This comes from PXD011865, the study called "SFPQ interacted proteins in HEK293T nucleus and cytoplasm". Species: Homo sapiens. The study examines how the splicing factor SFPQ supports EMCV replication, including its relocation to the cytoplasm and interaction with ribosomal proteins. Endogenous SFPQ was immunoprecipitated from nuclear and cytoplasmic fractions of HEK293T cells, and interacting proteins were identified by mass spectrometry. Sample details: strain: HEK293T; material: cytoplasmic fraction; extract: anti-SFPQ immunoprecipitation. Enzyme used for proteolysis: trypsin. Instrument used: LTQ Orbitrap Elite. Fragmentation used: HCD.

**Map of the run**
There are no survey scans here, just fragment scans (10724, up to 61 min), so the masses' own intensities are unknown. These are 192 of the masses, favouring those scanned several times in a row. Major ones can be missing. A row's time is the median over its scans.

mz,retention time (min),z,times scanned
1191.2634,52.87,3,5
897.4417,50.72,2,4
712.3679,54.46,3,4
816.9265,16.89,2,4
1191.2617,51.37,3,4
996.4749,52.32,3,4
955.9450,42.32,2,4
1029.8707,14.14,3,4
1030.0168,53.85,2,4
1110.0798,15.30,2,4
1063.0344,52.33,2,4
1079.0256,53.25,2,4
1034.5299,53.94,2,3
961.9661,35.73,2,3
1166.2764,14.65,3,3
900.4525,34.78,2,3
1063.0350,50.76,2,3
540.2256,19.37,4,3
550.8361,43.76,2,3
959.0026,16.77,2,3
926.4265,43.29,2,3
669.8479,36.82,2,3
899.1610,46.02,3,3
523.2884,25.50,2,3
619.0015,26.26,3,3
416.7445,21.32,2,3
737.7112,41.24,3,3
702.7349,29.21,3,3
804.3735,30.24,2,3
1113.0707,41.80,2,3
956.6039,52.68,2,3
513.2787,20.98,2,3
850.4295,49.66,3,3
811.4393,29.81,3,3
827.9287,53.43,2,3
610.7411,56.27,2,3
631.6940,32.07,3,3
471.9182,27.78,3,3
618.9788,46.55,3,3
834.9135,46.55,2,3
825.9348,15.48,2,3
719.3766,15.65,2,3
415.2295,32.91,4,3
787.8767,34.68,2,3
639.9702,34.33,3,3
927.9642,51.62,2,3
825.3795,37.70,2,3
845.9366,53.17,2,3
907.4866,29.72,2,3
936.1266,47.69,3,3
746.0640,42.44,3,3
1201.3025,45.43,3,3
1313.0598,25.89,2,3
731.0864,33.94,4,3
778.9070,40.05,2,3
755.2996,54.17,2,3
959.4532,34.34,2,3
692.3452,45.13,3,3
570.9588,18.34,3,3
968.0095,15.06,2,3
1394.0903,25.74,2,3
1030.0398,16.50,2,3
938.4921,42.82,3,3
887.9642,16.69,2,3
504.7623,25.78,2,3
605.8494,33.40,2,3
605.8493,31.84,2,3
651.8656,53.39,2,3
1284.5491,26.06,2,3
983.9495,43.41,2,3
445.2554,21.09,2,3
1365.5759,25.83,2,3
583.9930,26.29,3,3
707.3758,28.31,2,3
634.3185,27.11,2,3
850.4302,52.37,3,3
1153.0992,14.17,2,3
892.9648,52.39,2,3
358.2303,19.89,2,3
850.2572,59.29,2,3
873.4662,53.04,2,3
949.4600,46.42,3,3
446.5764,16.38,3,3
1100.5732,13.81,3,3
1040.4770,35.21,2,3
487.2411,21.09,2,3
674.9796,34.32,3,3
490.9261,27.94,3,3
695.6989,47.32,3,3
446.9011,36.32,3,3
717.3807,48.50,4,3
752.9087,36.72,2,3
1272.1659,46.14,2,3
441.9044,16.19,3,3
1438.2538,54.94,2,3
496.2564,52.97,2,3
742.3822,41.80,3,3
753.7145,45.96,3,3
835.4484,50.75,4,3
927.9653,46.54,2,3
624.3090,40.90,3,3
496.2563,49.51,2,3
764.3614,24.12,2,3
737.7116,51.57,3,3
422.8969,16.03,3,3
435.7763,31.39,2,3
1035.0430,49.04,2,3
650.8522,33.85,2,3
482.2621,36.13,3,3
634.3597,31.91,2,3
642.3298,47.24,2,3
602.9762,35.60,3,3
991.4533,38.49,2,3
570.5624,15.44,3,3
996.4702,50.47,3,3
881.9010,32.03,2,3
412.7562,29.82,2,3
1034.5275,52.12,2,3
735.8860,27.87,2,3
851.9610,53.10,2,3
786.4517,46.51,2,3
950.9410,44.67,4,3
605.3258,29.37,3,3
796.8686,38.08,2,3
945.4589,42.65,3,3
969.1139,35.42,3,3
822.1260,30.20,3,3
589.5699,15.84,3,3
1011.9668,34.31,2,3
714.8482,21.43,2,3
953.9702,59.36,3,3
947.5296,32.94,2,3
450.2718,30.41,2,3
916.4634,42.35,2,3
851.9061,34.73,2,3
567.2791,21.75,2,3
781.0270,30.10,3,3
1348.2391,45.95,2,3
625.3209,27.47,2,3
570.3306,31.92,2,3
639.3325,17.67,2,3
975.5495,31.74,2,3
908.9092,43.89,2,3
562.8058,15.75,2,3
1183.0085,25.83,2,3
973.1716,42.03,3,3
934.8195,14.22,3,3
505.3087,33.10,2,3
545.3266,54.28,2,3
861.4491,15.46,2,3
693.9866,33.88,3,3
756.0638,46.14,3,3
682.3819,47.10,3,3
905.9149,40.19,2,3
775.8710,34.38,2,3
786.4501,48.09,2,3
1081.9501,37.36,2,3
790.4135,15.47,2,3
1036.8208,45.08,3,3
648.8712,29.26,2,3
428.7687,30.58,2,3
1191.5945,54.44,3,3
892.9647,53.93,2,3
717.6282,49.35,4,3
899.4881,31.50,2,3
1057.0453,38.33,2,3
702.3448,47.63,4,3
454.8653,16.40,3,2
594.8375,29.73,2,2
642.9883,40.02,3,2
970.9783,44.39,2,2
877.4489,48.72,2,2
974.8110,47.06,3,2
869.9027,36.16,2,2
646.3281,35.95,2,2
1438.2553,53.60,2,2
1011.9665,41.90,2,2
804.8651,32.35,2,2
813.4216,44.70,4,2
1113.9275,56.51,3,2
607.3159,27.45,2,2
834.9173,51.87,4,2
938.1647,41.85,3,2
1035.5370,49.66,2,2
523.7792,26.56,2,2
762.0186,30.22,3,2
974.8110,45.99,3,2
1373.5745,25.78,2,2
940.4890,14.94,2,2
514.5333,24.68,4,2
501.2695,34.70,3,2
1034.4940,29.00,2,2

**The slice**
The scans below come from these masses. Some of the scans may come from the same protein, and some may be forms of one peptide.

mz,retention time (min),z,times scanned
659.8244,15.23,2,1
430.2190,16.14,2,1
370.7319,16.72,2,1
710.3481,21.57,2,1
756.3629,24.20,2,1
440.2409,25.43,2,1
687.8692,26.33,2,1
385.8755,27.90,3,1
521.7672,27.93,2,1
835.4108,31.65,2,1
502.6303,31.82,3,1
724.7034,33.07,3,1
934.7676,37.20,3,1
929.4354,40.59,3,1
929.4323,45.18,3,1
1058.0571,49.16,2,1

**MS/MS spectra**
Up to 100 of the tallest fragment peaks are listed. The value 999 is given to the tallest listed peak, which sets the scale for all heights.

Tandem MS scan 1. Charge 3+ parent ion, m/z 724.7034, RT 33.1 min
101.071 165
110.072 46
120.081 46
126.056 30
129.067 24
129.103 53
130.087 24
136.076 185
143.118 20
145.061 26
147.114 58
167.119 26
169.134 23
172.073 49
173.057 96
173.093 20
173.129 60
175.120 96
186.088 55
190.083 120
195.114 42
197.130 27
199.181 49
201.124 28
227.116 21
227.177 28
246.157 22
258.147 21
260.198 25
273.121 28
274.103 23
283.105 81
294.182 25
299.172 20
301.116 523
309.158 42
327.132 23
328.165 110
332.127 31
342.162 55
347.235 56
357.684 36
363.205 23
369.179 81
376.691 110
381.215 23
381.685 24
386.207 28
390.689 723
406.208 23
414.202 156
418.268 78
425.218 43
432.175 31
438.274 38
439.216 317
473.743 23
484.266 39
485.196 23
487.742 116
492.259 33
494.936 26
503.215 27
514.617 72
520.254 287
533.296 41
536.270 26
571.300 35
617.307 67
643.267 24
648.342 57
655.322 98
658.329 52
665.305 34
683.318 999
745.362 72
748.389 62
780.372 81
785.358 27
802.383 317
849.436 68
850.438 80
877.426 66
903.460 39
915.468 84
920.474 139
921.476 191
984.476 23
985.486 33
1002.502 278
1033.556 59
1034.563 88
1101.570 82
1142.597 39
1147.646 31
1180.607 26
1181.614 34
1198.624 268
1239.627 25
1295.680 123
Identified fragments:
175.120: y1 +R
246.157: y2 +A
484.266: y4 +HT
571.300: y5 +S
658.329: y6 +S
745.362: y7 +S
802.383: y8 +G
915.468: y9 +L
1002.502: y10 +S
1101.570: y11 +V
1198.624: y12 +P
1295.680: y13 +P
648.342: y13(2+)
520.254: b4
683.318: b5 +Y
342.162: b5(2+)
780.372: b6 +P
390.689: b6(2+)
877.426: b7 +P
439.216: b7(2+)
487.742: b8(2+) +P
536.270: b9(2+) +P
785.358: y8-17
1180.607: y12-18
227.116: b2-17
665.305: b5-18
381.685: b6-18(2+)
1239.627: b11-18
492.259: a4
655.322: a5
145.061: internal-GS
167.119: internal-PP-28
169.134: internal-PV-28
173.093: internal-TA
173.129: internal-SL-28
195.114: internal-PP
197.130: internal-PV
201.124: internal-SL
258.147: internal-SLG
294.182: internal-PPV
381.215: internal-PPVS
110.072: H immonium
120.081: F immonium
136.076: Y immonium
1181.614: y12-18+i
Candidate sequences:
1. SRFEYPPPPVSLGSSSHTAR [0.99]
Looks chimeric with: DGQLIATGSADASIK, charge 2, m/z 723.88; its peaks: y1 147.114, b2 173.057, y2 260.198, b3 301.116, b4 414.202, y4 418.268, y5 533.296, y8 748.389, y9 849.436, y10 920.474, y11 1033.556

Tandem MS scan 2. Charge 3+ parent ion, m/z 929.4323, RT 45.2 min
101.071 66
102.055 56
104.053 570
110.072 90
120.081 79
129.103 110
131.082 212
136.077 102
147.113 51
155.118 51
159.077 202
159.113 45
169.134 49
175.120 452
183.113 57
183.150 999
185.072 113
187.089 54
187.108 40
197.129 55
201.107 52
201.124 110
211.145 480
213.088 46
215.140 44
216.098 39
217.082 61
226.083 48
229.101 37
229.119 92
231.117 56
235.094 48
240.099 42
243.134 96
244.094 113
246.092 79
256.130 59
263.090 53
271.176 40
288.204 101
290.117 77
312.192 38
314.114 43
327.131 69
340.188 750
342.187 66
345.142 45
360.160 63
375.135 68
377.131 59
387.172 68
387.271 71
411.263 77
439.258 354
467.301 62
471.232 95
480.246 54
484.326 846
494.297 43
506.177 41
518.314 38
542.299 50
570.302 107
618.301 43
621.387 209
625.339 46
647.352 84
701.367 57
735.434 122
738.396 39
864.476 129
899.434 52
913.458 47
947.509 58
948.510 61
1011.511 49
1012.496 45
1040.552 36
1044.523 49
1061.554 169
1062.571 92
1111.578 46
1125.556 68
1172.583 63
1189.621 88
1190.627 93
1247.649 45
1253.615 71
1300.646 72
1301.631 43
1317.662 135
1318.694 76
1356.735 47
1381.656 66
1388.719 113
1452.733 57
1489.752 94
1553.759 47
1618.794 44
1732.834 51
Identified fragments:
175.120: y1 +R
288.204: y2 +I
387.271: y3 +V
484.326: y4 +P
621.387: y5 +H
735.434: y6 +N
864.476: y7 +E
1011.511: y8 +M(+15.99)
1125.556: y9 +N
1253.615: y10 +Q
1553.759: y13 +TAQ
159.077: b2 +SA
290.117: b3 +M
387.172: b4 +P
271.176: y2-17
467.301: y4-17
947.509: y8-64
1061.554: y9-64
1189.621: y10-64
618.301: y10-18(2+)
1388.719: y12-64
1489.752: y13-64
1618.794: y14-64
131.082: a2
327.131: internal-NET-18
340.188: internal-PIE
342.187: internal-MPI
345.142: internal-NET
360.160: internal-EVM
375.135: internal-MNE
377.131: internal-MMN
439.258: internal-PIEV
471.232: internal-MPIE
506.177: internal-MMNE
570.302: internal-PIEVM
101.071: Q immonium
102.055: E immonium
104.053: M immonium
110.072: H immonium
948.510: y8-64+i
1190.627: y10-64+i
Candidate sequences:
1. SAMPIEVMMNETAQQNM(+15.99)ENHPVIR [0.99]

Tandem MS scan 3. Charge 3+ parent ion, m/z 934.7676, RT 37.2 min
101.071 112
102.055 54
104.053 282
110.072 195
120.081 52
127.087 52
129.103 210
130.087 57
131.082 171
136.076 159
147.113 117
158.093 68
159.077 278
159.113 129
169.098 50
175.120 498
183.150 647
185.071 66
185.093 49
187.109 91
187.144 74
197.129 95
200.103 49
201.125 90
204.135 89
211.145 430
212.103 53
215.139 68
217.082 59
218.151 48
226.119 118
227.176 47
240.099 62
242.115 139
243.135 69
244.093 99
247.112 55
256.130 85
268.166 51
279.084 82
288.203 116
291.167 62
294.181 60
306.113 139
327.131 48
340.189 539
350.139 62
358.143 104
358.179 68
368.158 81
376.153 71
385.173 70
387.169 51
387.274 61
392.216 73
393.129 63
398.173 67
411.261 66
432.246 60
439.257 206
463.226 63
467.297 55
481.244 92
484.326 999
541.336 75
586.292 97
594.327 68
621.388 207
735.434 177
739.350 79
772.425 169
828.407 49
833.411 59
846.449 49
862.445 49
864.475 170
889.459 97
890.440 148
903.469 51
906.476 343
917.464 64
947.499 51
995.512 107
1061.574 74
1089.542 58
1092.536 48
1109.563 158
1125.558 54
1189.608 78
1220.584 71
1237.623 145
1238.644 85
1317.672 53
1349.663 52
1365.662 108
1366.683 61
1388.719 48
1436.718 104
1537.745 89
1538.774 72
Identified fragments:
175.120: y1 +R
288.203: y2 +I
387.274: y3 +V
484.326: y4 +P
621.388: y5 +H
735.434: y6 +N
864.475: y7 +E
995.512: y8 +M
1109.563: y9 +N
1237.623: y10 +Q
1365.662: y11 +Q
1436.718: y12 +A
1537.745: y13 +T
159.077: b2 +SA
306.113: b3 +M(+15.99)
158.093: y1-17
467.297: y4-17
846.449: y7-18
1092.536: y9-17
1220.584: y10-17
242.115: b3-64
131.082: a2
340.189: internal-PIE
358.143: internal-EVM(+15.99)-18
358.179: internal-M(+15.99)PI
376.153: internal-EVM(+15.99)
393.129: internal-M(+15.99)MN
439.257: internal-PIEV
586.292: internal-PIEVM(+15.99)
101.071: Q immonium
102.055: E immonium
104.053: M immonium
110.072: H immonium
Candidate sequences:
1. SAM(+15.99)PIEVM(+15.99)MNETAQQNMENHPVIR [0.50]
2. SAM(+15.99)PIEVMM(+15.99)NETAQQNMENHPVIR [0.40]
3. SAMPIEVM(+15.99)M(+15.99)NETAQQNMENHPVIR [0.10]
The peaks do not settle the modification site.

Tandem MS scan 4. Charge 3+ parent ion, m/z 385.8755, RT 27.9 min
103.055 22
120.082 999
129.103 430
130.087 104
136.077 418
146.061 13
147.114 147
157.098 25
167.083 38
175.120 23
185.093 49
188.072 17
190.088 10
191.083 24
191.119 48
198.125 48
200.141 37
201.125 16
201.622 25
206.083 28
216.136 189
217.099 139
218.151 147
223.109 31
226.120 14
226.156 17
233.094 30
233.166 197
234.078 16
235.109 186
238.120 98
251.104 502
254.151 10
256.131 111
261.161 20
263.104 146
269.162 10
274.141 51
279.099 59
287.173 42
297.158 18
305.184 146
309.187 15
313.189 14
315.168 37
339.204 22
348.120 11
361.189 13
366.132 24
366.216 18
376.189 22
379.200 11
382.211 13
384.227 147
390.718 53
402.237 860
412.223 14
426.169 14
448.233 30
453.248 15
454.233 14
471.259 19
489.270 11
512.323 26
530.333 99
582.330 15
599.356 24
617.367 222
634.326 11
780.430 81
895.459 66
Identified fragments:
147.114: y1 +K
218.151: y2 +A
305.184: y3 +S
402.237: y4 +P
201.622: y4(2+)
530.333: y5 +K
617.367: y6 +S
309.187: y6(2+)
780.430: y7 +Y
390.718: y7(2+)
895.459: y8 +D
448.233: y8(2+)
261.161: b2 +LF
376.189: b3 +D
129.103: y1-18
130.087: y1-17
200.141: y2-18
201.125: y2-17
287.173: y3-18
384.227: y4-18
512.323: y5-18
599.356: y6-18
233.166: a2
157.098: internal-PS-28
167.083: internal-PS-18
185.093: internal-PS
198.125: internal-SK-18
216.136: internal-SK
223.109: internal-YS-28
226.156: internal-KP
233.094: internal-YS-18
235.109: internal-FD-28
238.120: internal-PSA-18
251.104: internal-YS
256.131: internal-PSA
263.104: internal-FD
279.099: internal-DY
313.189: internal-SKP
348.120: internal-DYS-18
361.189: internal-YSK-18
366.132: internal-DYS
379.200: internal-YSK
426.169: internal-FDY
120.082: F immonium
136.077: Y immonium
Candidate sequences:
1. LFDYSKPSAK [0.99]

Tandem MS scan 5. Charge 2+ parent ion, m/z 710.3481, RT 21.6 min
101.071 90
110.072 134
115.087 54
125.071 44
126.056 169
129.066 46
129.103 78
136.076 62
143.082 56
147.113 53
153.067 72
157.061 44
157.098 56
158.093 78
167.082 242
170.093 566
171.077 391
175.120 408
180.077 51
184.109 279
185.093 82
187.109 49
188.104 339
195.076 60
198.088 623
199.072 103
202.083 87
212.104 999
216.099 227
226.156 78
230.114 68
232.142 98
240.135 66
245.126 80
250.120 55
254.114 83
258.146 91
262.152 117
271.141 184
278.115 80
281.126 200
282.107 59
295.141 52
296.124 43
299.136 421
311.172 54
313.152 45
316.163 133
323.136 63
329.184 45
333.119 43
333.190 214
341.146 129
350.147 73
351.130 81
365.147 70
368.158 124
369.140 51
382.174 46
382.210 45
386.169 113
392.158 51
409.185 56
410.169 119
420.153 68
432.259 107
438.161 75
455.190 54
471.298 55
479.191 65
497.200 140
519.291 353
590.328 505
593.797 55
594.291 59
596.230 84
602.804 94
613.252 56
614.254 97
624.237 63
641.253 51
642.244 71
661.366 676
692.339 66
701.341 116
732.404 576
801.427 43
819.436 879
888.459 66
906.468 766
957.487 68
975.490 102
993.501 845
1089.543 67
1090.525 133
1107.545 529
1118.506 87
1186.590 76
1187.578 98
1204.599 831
Identified fragments:
175.120: y1 +R
262.152: y2 +S
333.190: y3 +A
432.259: y4 +V
519.291: y5 +S
590.328: y6 +A
661.366: y7 +A
732.404: y8 +A
819.436: y9 +S
906.468: y10 +S
993.501: y11 +S
1107.545: y12 +N
1204.599: y13 +P
602.804: y13(2+)
216.099: b2 +QS
313.152: b3 +P
158.093: y1-17
245.126: y2-17
316.163: y3-17
801.427: y9-18
888.459: y10-18
975.490: y11-18
1089.543: y12-18
1090.525: y12-17
1186.590: y13-18
1187.578: y13-17
593.797: y13-18(2+)
594.291: y13-17(2+)
198.088: b2-18
199.072: b2-17
295.141: b3-18
296.124: b3-17
409.185: b4-18
410.169: b4-17
497.200: b5-17
101.071: a1
188.104: a2
701.341: precursor-18(2+)
115.087: internal-AA-28
143.082: internal-AA
157.098: internal-SP-28
167.082: internal-SP-18
184.109: internal-PN-28
185.093: internal-SP
187.109: internal-SV
202.083: internal-NS
212.104: internal-PN
230.114: internal-SAA
240.135: internal-ASV-18
258.146: internal-ASV
281.126: internal-SPN-18
299.136: internal-SPN
329.184: internal-AASV
386.169: internal-SPNS
Candidate sequences:
1. QSPNSSSAAASVASR [0.99]

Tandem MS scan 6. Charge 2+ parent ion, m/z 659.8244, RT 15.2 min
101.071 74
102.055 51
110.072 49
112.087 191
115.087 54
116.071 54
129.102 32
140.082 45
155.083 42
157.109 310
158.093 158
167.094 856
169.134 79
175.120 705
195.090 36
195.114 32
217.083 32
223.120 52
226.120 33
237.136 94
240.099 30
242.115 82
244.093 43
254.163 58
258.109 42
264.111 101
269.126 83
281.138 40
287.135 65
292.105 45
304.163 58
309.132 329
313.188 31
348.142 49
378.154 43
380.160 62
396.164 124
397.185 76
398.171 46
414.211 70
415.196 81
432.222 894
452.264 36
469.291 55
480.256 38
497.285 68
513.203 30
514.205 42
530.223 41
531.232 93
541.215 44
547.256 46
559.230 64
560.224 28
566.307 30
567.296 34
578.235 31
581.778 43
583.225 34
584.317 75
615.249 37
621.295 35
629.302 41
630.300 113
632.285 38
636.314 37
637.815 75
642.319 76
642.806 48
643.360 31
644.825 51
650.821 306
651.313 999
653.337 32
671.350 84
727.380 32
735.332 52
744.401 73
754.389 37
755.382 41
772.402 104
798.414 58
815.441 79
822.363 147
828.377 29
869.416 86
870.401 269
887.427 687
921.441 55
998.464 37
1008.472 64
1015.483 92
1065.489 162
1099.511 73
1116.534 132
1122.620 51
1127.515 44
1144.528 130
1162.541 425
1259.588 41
Identified fragments:
175.120: y1 +R
304.163: y2 +E
432.222: y3 +Q
547.256: y4 +D
735.332: y6 +ST
822.363: y7 +S
921.441: y8 +V
1008.472: y9 +S
1065.489: y10 +G
1162.541: y11 +P
581.778: y11(2+)
254.163: b2 +RP
497.285: b5 +GSV
584.317: b6 +S
671.350: b7 +S
772.402: b8 +T
887.427: b9 +D
1015.483: b10 +Q
1144.528: b11 +E
157.109: y1-18
158.093: y1-17
287.135: y2-17
414.211: y3-18
415.196: y3-17
530.223: y4-17
237.136: b2-17
480.256: b5-17
566.307: b6-18
567.296: b6-17
653.337: b7-18
754.389: b8-18
755.382: b8-17
869.416: b9-18
870.401: b9-17
998.464: b10-17
1127.515: b11-17
469.291: a5
643.360: a7
744.401: a8
1116.534: a11
650.821: precursor-18(2+)
651.313: precursor-17(2+)
155.083: internal-PG
217.083: internal-TD
240.099: internal-QE-18
242.115: internal-PGS
244.093: internal-DQ
258.109: internal-QE
101.071: Q immonium
102.055: E immonium
112.087: R-17 immonium
Candidate sequences:
1. RPGSVSSTDQER [0.99]

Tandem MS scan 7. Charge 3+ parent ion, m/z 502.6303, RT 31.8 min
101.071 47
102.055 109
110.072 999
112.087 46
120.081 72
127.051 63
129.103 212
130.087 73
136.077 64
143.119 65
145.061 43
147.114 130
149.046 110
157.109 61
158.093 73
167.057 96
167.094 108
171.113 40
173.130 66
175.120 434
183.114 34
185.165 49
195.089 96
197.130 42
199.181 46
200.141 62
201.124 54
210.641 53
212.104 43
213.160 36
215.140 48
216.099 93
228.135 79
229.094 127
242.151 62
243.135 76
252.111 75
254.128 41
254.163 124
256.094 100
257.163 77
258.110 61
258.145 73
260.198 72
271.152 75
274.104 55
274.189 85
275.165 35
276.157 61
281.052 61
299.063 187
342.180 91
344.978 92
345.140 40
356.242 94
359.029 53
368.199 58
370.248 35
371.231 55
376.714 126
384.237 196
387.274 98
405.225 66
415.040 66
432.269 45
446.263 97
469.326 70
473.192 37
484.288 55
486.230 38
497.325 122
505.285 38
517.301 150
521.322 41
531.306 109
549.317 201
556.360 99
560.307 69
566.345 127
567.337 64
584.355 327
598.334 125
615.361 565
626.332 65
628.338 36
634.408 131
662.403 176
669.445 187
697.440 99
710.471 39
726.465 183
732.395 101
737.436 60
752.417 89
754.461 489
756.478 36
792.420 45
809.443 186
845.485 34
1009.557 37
Identified fragments:
175.120: y1 +R
274.189: y2 +V
387.274: y3 +I
615.361: y5 +NN
752.417: y6 +H
376.714: y6(2+)
809.443: y7 +G
405.225: y7(2+)
1009.557: y9 +SL
505.285: y9(2+)
271.152: b2 +RN
384.237: b3 +L
497.325: b4 +L
584.355: b5 +S
697.440: b6 +L
754.461: b7 +G
446.263: b8(2+) +H
560.307: b10(2+) +NN
157.109: y1-18
158.093: y1-17
257.163: y2-17
370.248: y3-17
484.288: y4-17
598.334: y5-17
368.199: y6-17(2+)
792.420: y7-17
254.128: b2-17
566.345: b5-18
737.436: b7-17
356.242: a3
469.326: a4
556.360: a5
669.445: a6
726.465: a7
143.119: internal-LG-28
167.094: internal-GH-28
171.113: internal-LG
173.130: internal-LS-28
183.114: internal-LS-18
185.165: internal-IV-28
195.089: internal-GH
200.141: internal-NL-28
201.124: internal-LS
213.160: internal-IV
228.135: internal-NL
229.094: internal-NN
252.111: internal-HN
258.145: internal-SLG
342.180: internal-NNI
371.231: internal-LSLG
110.072: H immonium
112.087: R-17 immonium
Candidate sequences:
1. RNLLSLGHNNIVR [0.99]

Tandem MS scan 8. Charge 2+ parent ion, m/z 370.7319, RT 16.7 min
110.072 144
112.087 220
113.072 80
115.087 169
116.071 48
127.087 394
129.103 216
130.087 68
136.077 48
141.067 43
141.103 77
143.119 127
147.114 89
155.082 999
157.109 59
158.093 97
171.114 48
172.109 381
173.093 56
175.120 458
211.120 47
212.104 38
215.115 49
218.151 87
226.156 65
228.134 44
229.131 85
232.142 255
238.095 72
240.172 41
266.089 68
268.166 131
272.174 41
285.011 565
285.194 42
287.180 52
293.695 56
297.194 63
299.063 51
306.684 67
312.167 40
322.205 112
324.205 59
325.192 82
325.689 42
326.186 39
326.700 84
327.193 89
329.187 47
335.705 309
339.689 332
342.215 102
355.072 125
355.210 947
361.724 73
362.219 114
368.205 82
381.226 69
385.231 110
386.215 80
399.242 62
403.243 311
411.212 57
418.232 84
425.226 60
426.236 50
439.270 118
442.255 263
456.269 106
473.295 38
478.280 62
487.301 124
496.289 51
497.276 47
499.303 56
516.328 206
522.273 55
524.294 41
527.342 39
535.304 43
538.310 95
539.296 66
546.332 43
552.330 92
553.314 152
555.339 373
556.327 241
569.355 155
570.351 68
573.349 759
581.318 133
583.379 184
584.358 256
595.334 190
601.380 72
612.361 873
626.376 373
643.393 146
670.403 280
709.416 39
Identified fragments:
175.120: y1 +R
272.174: y2 +P
570.351: y5 +ARA
171.114: b2 +VA
157.109: y1-18
158.093: y1-17
326.186: y3-17
381.226: b4-17
143.119: a2
361.724: precursor-18(2+)
362.219: precursor-17(2+)
112.087: R-17 immonium
Candidate sequences:
1. VAARAPR [0.35]
2. PGVVGRR [0.20]
3. anything else [0.45]
The evidence is split between these peptides.

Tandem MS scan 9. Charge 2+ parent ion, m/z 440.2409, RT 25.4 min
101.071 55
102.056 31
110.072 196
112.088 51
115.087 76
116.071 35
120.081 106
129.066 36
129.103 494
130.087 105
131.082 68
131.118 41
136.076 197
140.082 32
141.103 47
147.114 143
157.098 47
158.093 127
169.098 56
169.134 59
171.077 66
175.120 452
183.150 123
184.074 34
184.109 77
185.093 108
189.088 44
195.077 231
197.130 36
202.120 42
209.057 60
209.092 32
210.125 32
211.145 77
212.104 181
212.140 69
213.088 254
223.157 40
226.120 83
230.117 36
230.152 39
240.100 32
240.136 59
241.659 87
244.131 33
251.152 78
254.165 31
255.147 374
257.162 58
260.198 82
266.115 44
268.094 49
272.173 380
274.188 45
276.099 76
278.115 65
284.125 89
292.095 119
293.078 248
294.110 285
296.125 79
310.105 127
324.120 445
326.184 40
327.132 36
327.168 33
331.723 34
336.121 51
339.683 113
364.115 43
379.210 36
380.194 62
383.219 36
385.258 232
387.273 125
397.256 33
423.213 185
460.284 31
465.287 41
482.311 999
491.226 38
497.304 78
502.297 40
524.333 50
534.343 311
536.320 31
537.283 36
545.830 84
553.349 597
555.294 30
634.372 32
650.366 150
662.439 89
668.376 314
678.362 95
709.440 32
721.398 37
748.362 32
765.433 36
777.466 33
Identified fragments:
175.120: y1 +R
536.320: y4 +FTL
650.366: y5 +N
721.398: y6 +A
230.117: b3 +TGA
491.226: b5 +NF
158.093: y1-17
212.104: b3-18
327.132: b4-17
131.082: a2
202.120: a3
112.088: R-17 immonium
120.081: F immonium
Candidate sequences:
1. TGANFTLR [0.90]

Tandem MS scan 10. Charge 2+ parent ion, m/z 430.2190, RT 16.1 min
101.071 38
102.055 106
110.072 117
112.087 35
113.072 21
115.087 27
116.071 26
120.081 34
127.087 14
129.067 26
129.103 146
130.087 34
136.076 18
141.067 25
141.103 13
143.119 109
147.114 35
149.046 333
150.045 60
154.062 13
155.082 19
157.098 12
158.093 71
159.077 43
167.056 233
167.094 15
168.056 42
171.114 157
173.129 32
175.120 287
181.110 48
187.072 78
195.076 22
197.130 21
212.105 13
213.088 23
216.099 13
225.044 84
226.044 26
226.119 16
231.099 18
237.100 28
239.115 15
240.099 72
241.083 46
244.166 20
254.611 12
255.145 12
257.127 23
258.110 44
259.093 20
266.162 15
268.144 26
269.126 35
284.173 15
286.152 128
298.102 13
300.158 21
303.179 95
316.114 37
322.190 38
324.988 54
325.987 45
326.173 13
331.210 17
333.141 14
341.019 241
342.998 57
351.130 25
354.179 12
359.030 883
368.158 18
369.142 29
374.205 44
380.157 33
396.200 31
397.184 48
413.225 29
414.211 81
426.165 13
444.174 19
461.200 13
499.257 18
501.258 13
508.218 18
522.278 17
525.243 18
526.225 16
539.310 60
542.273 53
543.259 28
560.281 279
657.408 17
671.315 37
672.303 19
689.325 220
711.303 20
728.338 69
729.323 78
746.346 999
Identified fragments:
175.120: y1 +R
303.179: y2 +Q
560.281: y4 +EQ
689.325: y5 +E
746.346: y6 +G
171.114: b2 +LG
300.158: b3 +E
158.093: y1-17
286.152: y2-17
413.225: y3-18
414.211: y3-17
542.273: y4-18
543.259: y4-17
671.315: y5-18
672.303: y5-17
728.338: y6-18
729.323: y6-17
143.119: a2
298.102: internal-GEE-18
316.114: internal-GEE
444.174: internal-GEEQ
101.071: Q immonium
102.055: E immonium
112.087: R-17 immonium
Candidate sequences:
1. LGEEQQR [0.95]

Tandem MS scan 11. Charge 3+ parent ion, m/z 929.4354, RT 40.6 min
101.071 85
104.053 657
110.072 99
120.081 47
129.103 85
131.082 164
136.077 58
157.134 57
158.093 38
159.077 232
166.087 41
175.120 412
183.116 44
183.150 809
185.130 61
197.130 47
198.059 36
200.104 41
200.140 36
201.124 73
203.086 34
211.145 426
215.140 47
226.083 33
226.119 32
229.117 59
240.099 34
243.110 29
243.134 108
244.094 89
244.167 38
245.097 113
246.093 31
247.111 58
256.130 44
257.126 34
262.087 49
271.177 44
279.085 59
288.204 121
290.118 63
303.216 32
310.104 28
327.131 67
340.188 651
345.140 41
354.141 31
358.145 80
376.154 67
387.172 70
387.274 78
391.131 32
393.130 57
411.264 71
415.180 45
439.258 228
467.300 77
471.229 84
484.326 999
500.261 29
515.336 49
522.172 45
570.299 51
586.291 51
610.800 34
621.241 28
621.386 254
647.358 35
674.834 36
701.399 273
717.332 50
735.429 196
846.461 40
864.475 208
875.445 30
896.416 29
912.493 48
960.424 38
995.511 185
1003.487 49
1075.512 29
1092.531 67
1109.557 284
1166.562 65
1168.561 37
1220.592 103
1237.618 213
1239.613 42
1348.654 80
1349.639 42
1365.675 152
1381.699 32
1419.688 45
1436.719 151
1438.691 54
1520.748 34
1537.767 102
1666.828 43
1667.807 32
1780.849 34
Same precursor as scan 2, but 5 min earlier. A modification may sit on another residue here, which would move the fragments between the two sites. Shared peaks include that scan's b4, y1, y2, y3, y4, y5, y6 and y7.
Identified fragments:
175.120: y1 +R
288.204: y2 +I
387.274: y3 +V
484.326: y4 +P
621.386: y5 +H
735.429: y6 +N
864.475: y7 +E
995.511: y8 +M
1109.557: y9 +N
1237.618: y10 +Q
1365.675: y11 +Q
1436.719: y12 +A
1537.767: y13 +T
1780.849: y15 +NE
159.077: b2 +SA
290.118: b3 +M
387.172: b4 +P
500.261: b5 +I
158.093: y1-17
271.177: y2-17
467.300: y4-17
846.461: y7-18
1092.531: y9-17
1220.592: y10-17
610.800: y10-17(2+)
1348.654: y11-17
674.834: y11-17(2+)
1419.688: y12-17
1520.748: y13-17
131.082: a2
183.150: internal-PI-28
197.130: internal-PV
200.104: internal-AQ
201.124: internal-EV-28
203.086: internal-AM
211.145: internal-PI
215.140: internal-IE-28
226.083: internal-NE-18
229.117: internal-EV
243.110: internal-QN
243.134: internal-IE
244.094: internal-NE
246.093: internal-MN
247.111: internal-VM(+15.99)
257.126: internal-QQ
279.085: internal-M(+15.99)M
327.131: internal-NET-18
340.188: internal-PIE
345.140: internal-NET
358.145: internal-EVM(+15.99)-18
376.154: internal-EVM(+15.99)
393.130: internal-M(+15.99)MN
439.258: internal-PIEV
471.229: internal-MPIE
522.172: internal-M(+15.99)MNE
586.291: internal-PIEVM(+15.99)
717.332: internal-PIEVM(+15.99)M
101.071: Q immonium
104.053: M immonium
110.072: H immonium
Candidate sequences:
1. SAMPIEVM(+15.99)MNETAQQNMENHPVIR [0.55]
2. SAMPIEVMM(+15.99)NETAQQNMENHPVIR [0.40]
The peaks do not settle the modification site.

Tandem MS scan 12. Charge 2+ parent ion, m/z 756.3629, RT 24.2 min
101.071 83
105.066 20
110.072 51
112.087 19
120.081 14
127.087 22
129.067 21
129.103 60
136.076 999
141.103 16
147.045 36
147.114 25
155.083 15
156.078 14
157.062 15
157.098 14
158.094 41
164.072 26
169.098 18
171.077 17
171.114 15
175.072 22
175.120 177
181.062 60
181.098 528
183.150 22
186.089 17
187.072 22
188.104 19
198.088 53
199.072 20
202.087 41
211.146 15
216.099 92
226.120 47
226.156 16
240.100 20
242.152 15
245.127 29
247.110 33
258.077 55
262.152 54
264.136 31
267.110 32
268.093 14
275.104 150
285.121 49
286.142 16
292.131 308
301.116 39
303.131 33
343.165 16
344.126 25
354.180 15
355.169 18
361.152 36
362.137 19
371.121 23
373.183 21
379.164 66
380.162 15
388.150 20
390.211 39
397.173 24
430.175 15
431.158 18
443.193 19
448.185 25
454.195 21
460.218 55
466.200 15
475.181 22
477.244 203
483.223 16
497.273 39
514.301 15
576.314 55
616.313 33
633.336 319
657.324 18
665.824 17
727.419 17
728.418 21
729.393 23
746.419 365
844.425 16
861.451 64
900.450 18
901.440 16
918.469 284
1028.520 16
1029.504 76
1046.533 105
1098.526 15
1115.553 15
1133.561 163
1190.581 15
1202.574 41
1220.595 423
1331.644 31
Identified fragments:
175.120: y1 +R
262.152: y2 +S
390.211: y3 +Q
477.244: y4 +S
576.314: y5 +V
633.336: y6 +G
746.419: y7 +I
861.451: y8 +D
918.469: y9 +G
1046.533: y10 +Q
1133.561: y11 +S
1220.595: y12 +S
292.131: b2 +YQ
379.164: b3 +S
466.200: b4 +S
158.094: y1-17
245.127: y2-17
373.183: y3-17
460.218: y4-17
616.313: y6-17
729.393: y7-17
844.425: y8-17
901.440: y9-17
1028.520: y10-18
1029.504: y10-17
1115.553: y11-18
1202.574: y12-18
665.824: y13-18(2+)
275.104: b2-17
361.152: b3-18
362.137: b3-17
448.185: b4-18
264.136: a2
129.103: internal-GV-28
157.062: internal-SS-18
157.098: internal-GV
171.114: internal-IG
175.072: internal-SS
186.089: internal-QG
188.104: internal-QS-28
198.088: internal-QS-18
216.099: internal-QS
285.121: internal-QSS-18
286.142: internal-GDI
301.116: internal-QGD
303.131: internal-QSS
343.165: internal-GDIG
388.150: internal-SQGD
101.071: Q immonium
112.087: R-17 immonium
136.076: Y immonium
Candidate sequences:
1. YQSSQGDIGVSQSR [0.99]

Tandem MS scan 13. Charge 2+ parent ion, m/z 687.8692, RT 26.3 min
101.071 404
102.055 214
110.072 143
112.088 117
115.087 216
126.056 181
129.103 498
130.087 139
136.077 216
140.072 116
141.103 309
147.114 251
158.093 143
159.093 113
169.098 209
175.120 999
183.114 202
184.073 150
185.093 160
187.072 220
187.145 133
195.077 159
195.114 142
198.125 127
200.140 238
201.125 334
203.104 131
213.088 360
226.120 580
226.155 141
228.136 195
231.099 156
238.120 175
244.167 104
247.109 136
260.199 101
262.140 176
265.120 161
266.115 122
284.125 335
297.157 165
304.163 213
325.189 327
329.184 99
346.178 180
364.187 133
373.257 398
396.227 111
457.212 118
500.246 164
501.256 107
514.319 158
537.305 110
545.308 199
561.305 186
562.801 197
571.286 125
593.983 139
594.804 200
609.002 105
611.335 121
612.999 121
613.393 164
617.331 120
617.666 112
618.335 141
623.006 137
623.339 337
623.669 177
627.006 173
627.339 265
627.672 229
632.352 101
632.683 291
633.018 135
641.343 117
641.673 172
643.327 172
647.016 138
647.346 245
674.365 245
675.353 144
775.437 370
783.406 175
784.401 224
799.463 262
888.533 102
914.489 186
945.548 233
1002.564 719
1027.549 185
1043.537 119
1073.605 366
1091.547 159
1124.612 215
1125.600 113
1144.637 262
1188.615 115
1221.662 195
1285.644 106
Identified fragments:
175.120: y1 +R
304.163: y2 +E
561.305: y4 +KE
775.437: y6 +TL
945.548: y8 +GL
1002.564: y9 +G
1073.605: y10 +A
537.305: y10(2+)
1144.637: y11 +A
231.099: b2 +ET
158.093: y1-17
213.088: b2-18
284.125: b3-18
102.055: a1
203.104: a2
228.136: internal-GGL
329.184: internal-GGLT
112.088: R-17 immonium
Candidate sequences:
1. ETAAGGLTLKEER [0.99]

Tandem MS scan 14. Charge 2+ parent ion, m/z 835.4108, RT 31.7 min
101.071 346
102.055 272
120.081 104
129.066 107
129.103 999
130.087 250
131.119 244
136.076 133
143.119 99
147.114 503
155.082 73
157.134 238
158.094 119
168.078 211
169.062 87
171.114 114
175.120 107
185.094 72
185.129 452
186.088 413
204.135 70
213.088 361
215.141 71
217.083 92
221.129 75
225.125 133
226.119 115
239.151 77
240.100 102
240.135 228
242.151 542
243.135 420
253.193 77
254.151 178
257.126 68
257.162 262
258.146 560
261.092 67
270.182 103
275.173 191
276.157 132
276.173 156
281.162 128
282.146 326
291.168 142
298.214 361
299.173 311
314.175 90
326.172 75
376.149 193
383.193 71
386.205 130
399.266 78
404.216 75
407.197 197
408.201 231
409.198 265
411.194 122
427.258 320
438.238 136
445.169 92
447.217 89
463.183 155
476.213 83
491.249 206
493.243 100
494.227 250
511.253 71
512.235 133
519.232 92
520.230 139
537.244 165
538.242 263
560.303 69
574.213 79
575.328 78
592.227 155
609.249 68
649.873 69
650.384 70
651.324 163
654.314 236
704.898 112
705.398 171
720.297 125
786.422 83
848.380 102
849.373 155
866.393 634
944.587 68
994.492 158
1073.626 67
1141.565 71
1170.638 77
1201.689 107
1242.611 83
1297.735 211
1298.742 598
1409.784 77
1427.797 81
Identified fragments:
147.114: y1 +K
275.173: y2 +Q
404.216: y3 +E
491.249: y4 +S
654.314: y5 +Y
866.393: y7 +PD
994.492: y8 +K
1141.565: y9 +F
1242.611: y10 +T
186.088: b2 +QG
299.173: b3 +L
129.103: y1-18
130.087: y1-17
257.162: y2-18
258.146: y2-17
386.205: y3-18
848.380: y7-18
849.373: y7-17
168.078: b2-18
169.062: b2-17
281.162: b3-18
282.146: b3-17
411.194: b4-17
511.253: b5-18
512.235: b5-17
786.422: b7-18
101.071: a1
158.094: a2
463.183: internal-PDYS
592.227: internal-PDYSE
102.055: E immonium
120.081: F immonium
136.076: Y immonium
Candidate sequences:
1. QGLETFKPDYSEQK [0.99]

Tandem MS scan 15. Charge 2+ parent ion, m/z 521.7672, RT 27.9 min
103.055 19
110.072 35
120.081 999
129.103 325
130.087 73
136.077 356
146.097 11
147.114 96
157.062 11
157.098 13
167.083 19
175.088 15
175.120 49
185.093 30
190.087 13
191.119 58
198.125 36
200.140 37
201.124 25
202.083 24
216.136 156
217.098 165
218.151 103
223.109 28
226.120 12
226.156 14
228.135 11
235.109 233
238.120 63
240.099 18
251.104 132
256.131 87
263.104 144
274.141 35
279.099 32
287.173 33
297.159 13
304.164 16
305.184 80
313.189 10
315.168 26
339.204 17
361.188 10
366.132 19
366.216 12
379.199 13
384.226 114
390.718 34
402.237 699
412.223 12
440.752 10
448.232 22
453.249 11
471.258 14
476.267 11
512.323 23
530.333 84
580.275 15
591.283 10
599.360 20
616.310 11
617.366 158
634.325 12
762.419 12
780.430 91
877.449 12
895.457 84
Compared with scan 4, this peptide measures about 113.08 Da lighter. Shared peaks include scan 4's y3, y4, y5, y6, y7, y7(2+), y8 and y8(2+). Moved by the same mass: scan 4's b3 to 263.104 (b2 here).
Identified fragments:
147.114: y1 +K
218.151: y2 +A
305.184: y3 +S
402.237: y4 +P
530.333: y5 +K
617.366: y6 +S
780.430: y7 +Y
390.718: y7(2+)
895.457: y8 +D
448.232: y8(2+)
263.104: b2 +FD
129.103: y1-18
130.087: y1-17
200.140: y2-18
201.124: y2-17
287.173: y3-18
384.226: y4-18
512.323: y5-18
599.360: y6-18
762.419: y7-18
877.449: y8-18
235.109: a2
157.098: internal-PS-28
167.083: internal-PS-18
185.093: internal-PS
198.125: internal-SK-18
216.136: internal-SK
223.109: internal-YS-28
226.156: internal-KP
238.120: internal-PSA-18
251.104: internal-YS
256.131: internal-PSA
279.099: internal-DY
313.189: internal-SKP
361.188: internal-YSK-18
366.132: internal-DYS
379.199: internal-YSK
120.081: F immonium
136.077: Y immonium
Candidate sequences:
1. FDYSKPSAK [0.99]

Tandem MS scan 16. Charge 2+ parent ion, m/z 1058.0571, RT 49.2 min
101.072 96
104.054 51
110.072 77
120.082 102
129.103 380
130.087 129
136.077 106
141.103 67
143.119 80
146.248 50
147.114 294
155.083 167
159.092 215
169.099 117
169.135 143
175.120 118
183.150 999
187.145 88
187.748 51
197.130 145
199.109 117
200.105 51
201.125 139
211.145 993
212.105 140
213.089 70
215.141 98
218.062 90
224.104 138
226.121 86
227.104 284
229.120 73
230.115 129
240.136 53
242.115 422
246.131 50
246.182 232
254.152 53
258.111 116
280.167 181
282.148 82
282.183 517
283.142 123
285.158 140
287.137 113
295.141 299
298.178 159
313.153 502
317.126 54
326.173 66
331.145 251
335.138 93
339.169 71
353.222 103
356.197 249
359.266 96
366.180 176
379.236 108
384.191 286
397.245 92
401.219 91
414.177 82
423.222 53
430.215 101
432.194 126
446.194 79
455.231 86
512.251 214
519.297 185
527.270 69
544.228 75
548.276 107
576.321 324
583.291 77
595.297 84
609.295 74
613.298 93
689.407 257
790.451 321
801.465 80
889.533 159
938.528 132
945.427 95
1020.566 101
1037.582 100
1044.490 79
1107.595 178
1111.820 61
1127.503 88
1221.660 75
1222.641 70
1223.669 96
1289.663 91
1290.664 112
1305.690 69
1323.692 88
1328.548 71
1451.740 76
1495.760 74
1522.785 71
Identified fragments:
147.114: y1 +K
246.182: y2 +V
359.266: y3 +L
519.297: y4 +C(+57.02)
576.321: y5 +G
689.407: y6 +L
790.451: y7 +T
889.533: y8 +V
1020.566: y9 +M
1107.595: y10 +S
211.145: b2 +PL
282.183: b3 +A
379.236: b4 +P
129.103: y1-18
130.087: y1-17
183.150: a2
212.105: internal-SAA-18
224.104: internal-PGS-18
226.121: internal-APG
230.115: internal-SAA
242.115: internal-PGS
287.137: internal-GSAA
313.153: internal-APGS
331.145: internal-LGC(+57.02)
384.191: internal-PGSAA
430.215: internal-GC(+57.02)LV
432.194: internal-NSMV
512.251: internal-PGSAAQ
101.072: Q immonium
104.054: M immonium
Candidate sequences:
1. PLAPGSAAQTNSMVTLGC(+57.02)LVK [0.99]

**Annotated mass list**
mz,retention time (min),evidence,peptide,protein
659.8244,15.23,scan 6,RPGSVSSTDQER,IRF2BPL
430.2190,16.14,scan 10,LGEEQQR,IRF2BPL
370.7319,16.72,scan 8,VAARAPR (only a guess),"PCLAF (or a close relative), if the peptide is right"
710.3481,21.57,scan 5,QSPNSSSAAASVASR,IRF2BPL
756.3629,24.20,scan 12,YQSSQGDIGVSQSR,TANC2
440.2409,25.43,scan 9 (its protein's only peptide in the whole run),TGANFTLR,TENM4 (rests on one peptide)
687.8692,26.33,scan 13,ETAAGGLTLKEER,SYMPK
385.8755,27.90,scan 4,LFDYSKPSAK,CSTF1
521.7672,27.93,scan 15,FDYSKPSAK,CSTF1
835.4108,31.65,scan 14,QGLETFKPDYSEQK,NUFIP2
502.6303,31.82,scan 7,RNLLSLGHNNIVR,CSTF1
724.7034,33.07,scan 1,SRFEYPPPPVSLGSSSHTAR,IRF2BPL
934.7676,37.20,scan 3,SAM(+15.99)PIEVM(+15.99)MNETAQQNMENHPVIR (site uncertain),CSTF1
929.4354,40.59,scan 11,SAMPIEVM(+15.99)MNETAQQNMENHPVIR (site uncertain),CSTF1
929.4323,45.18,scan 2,SAMPIEVMMNETAQQNM(+15.99)ENHPVIR,CSTF1
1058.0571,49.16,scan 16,PLAPGSAAQTNSMVTLGC(+57.02)LVK,-

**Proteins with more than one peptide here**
- Scans 1, 5, 6 and 10: 4 peptides of Probable E3 ubiquitin-protein ligase IRF2BPL (IRF2BPL, Q9H1B7). These scans cover residues 169-188, 214-228, 331-342 and 560-566 of its 796 residues.
- Scans 2, 3, 4, 7, 11 and 15: 4 peptides of Cleavage stimulation factor subunit 1 (CSTF1, Q05048). These scans cover residues 144-167, 199-208 and 389-401 of its 431 residues.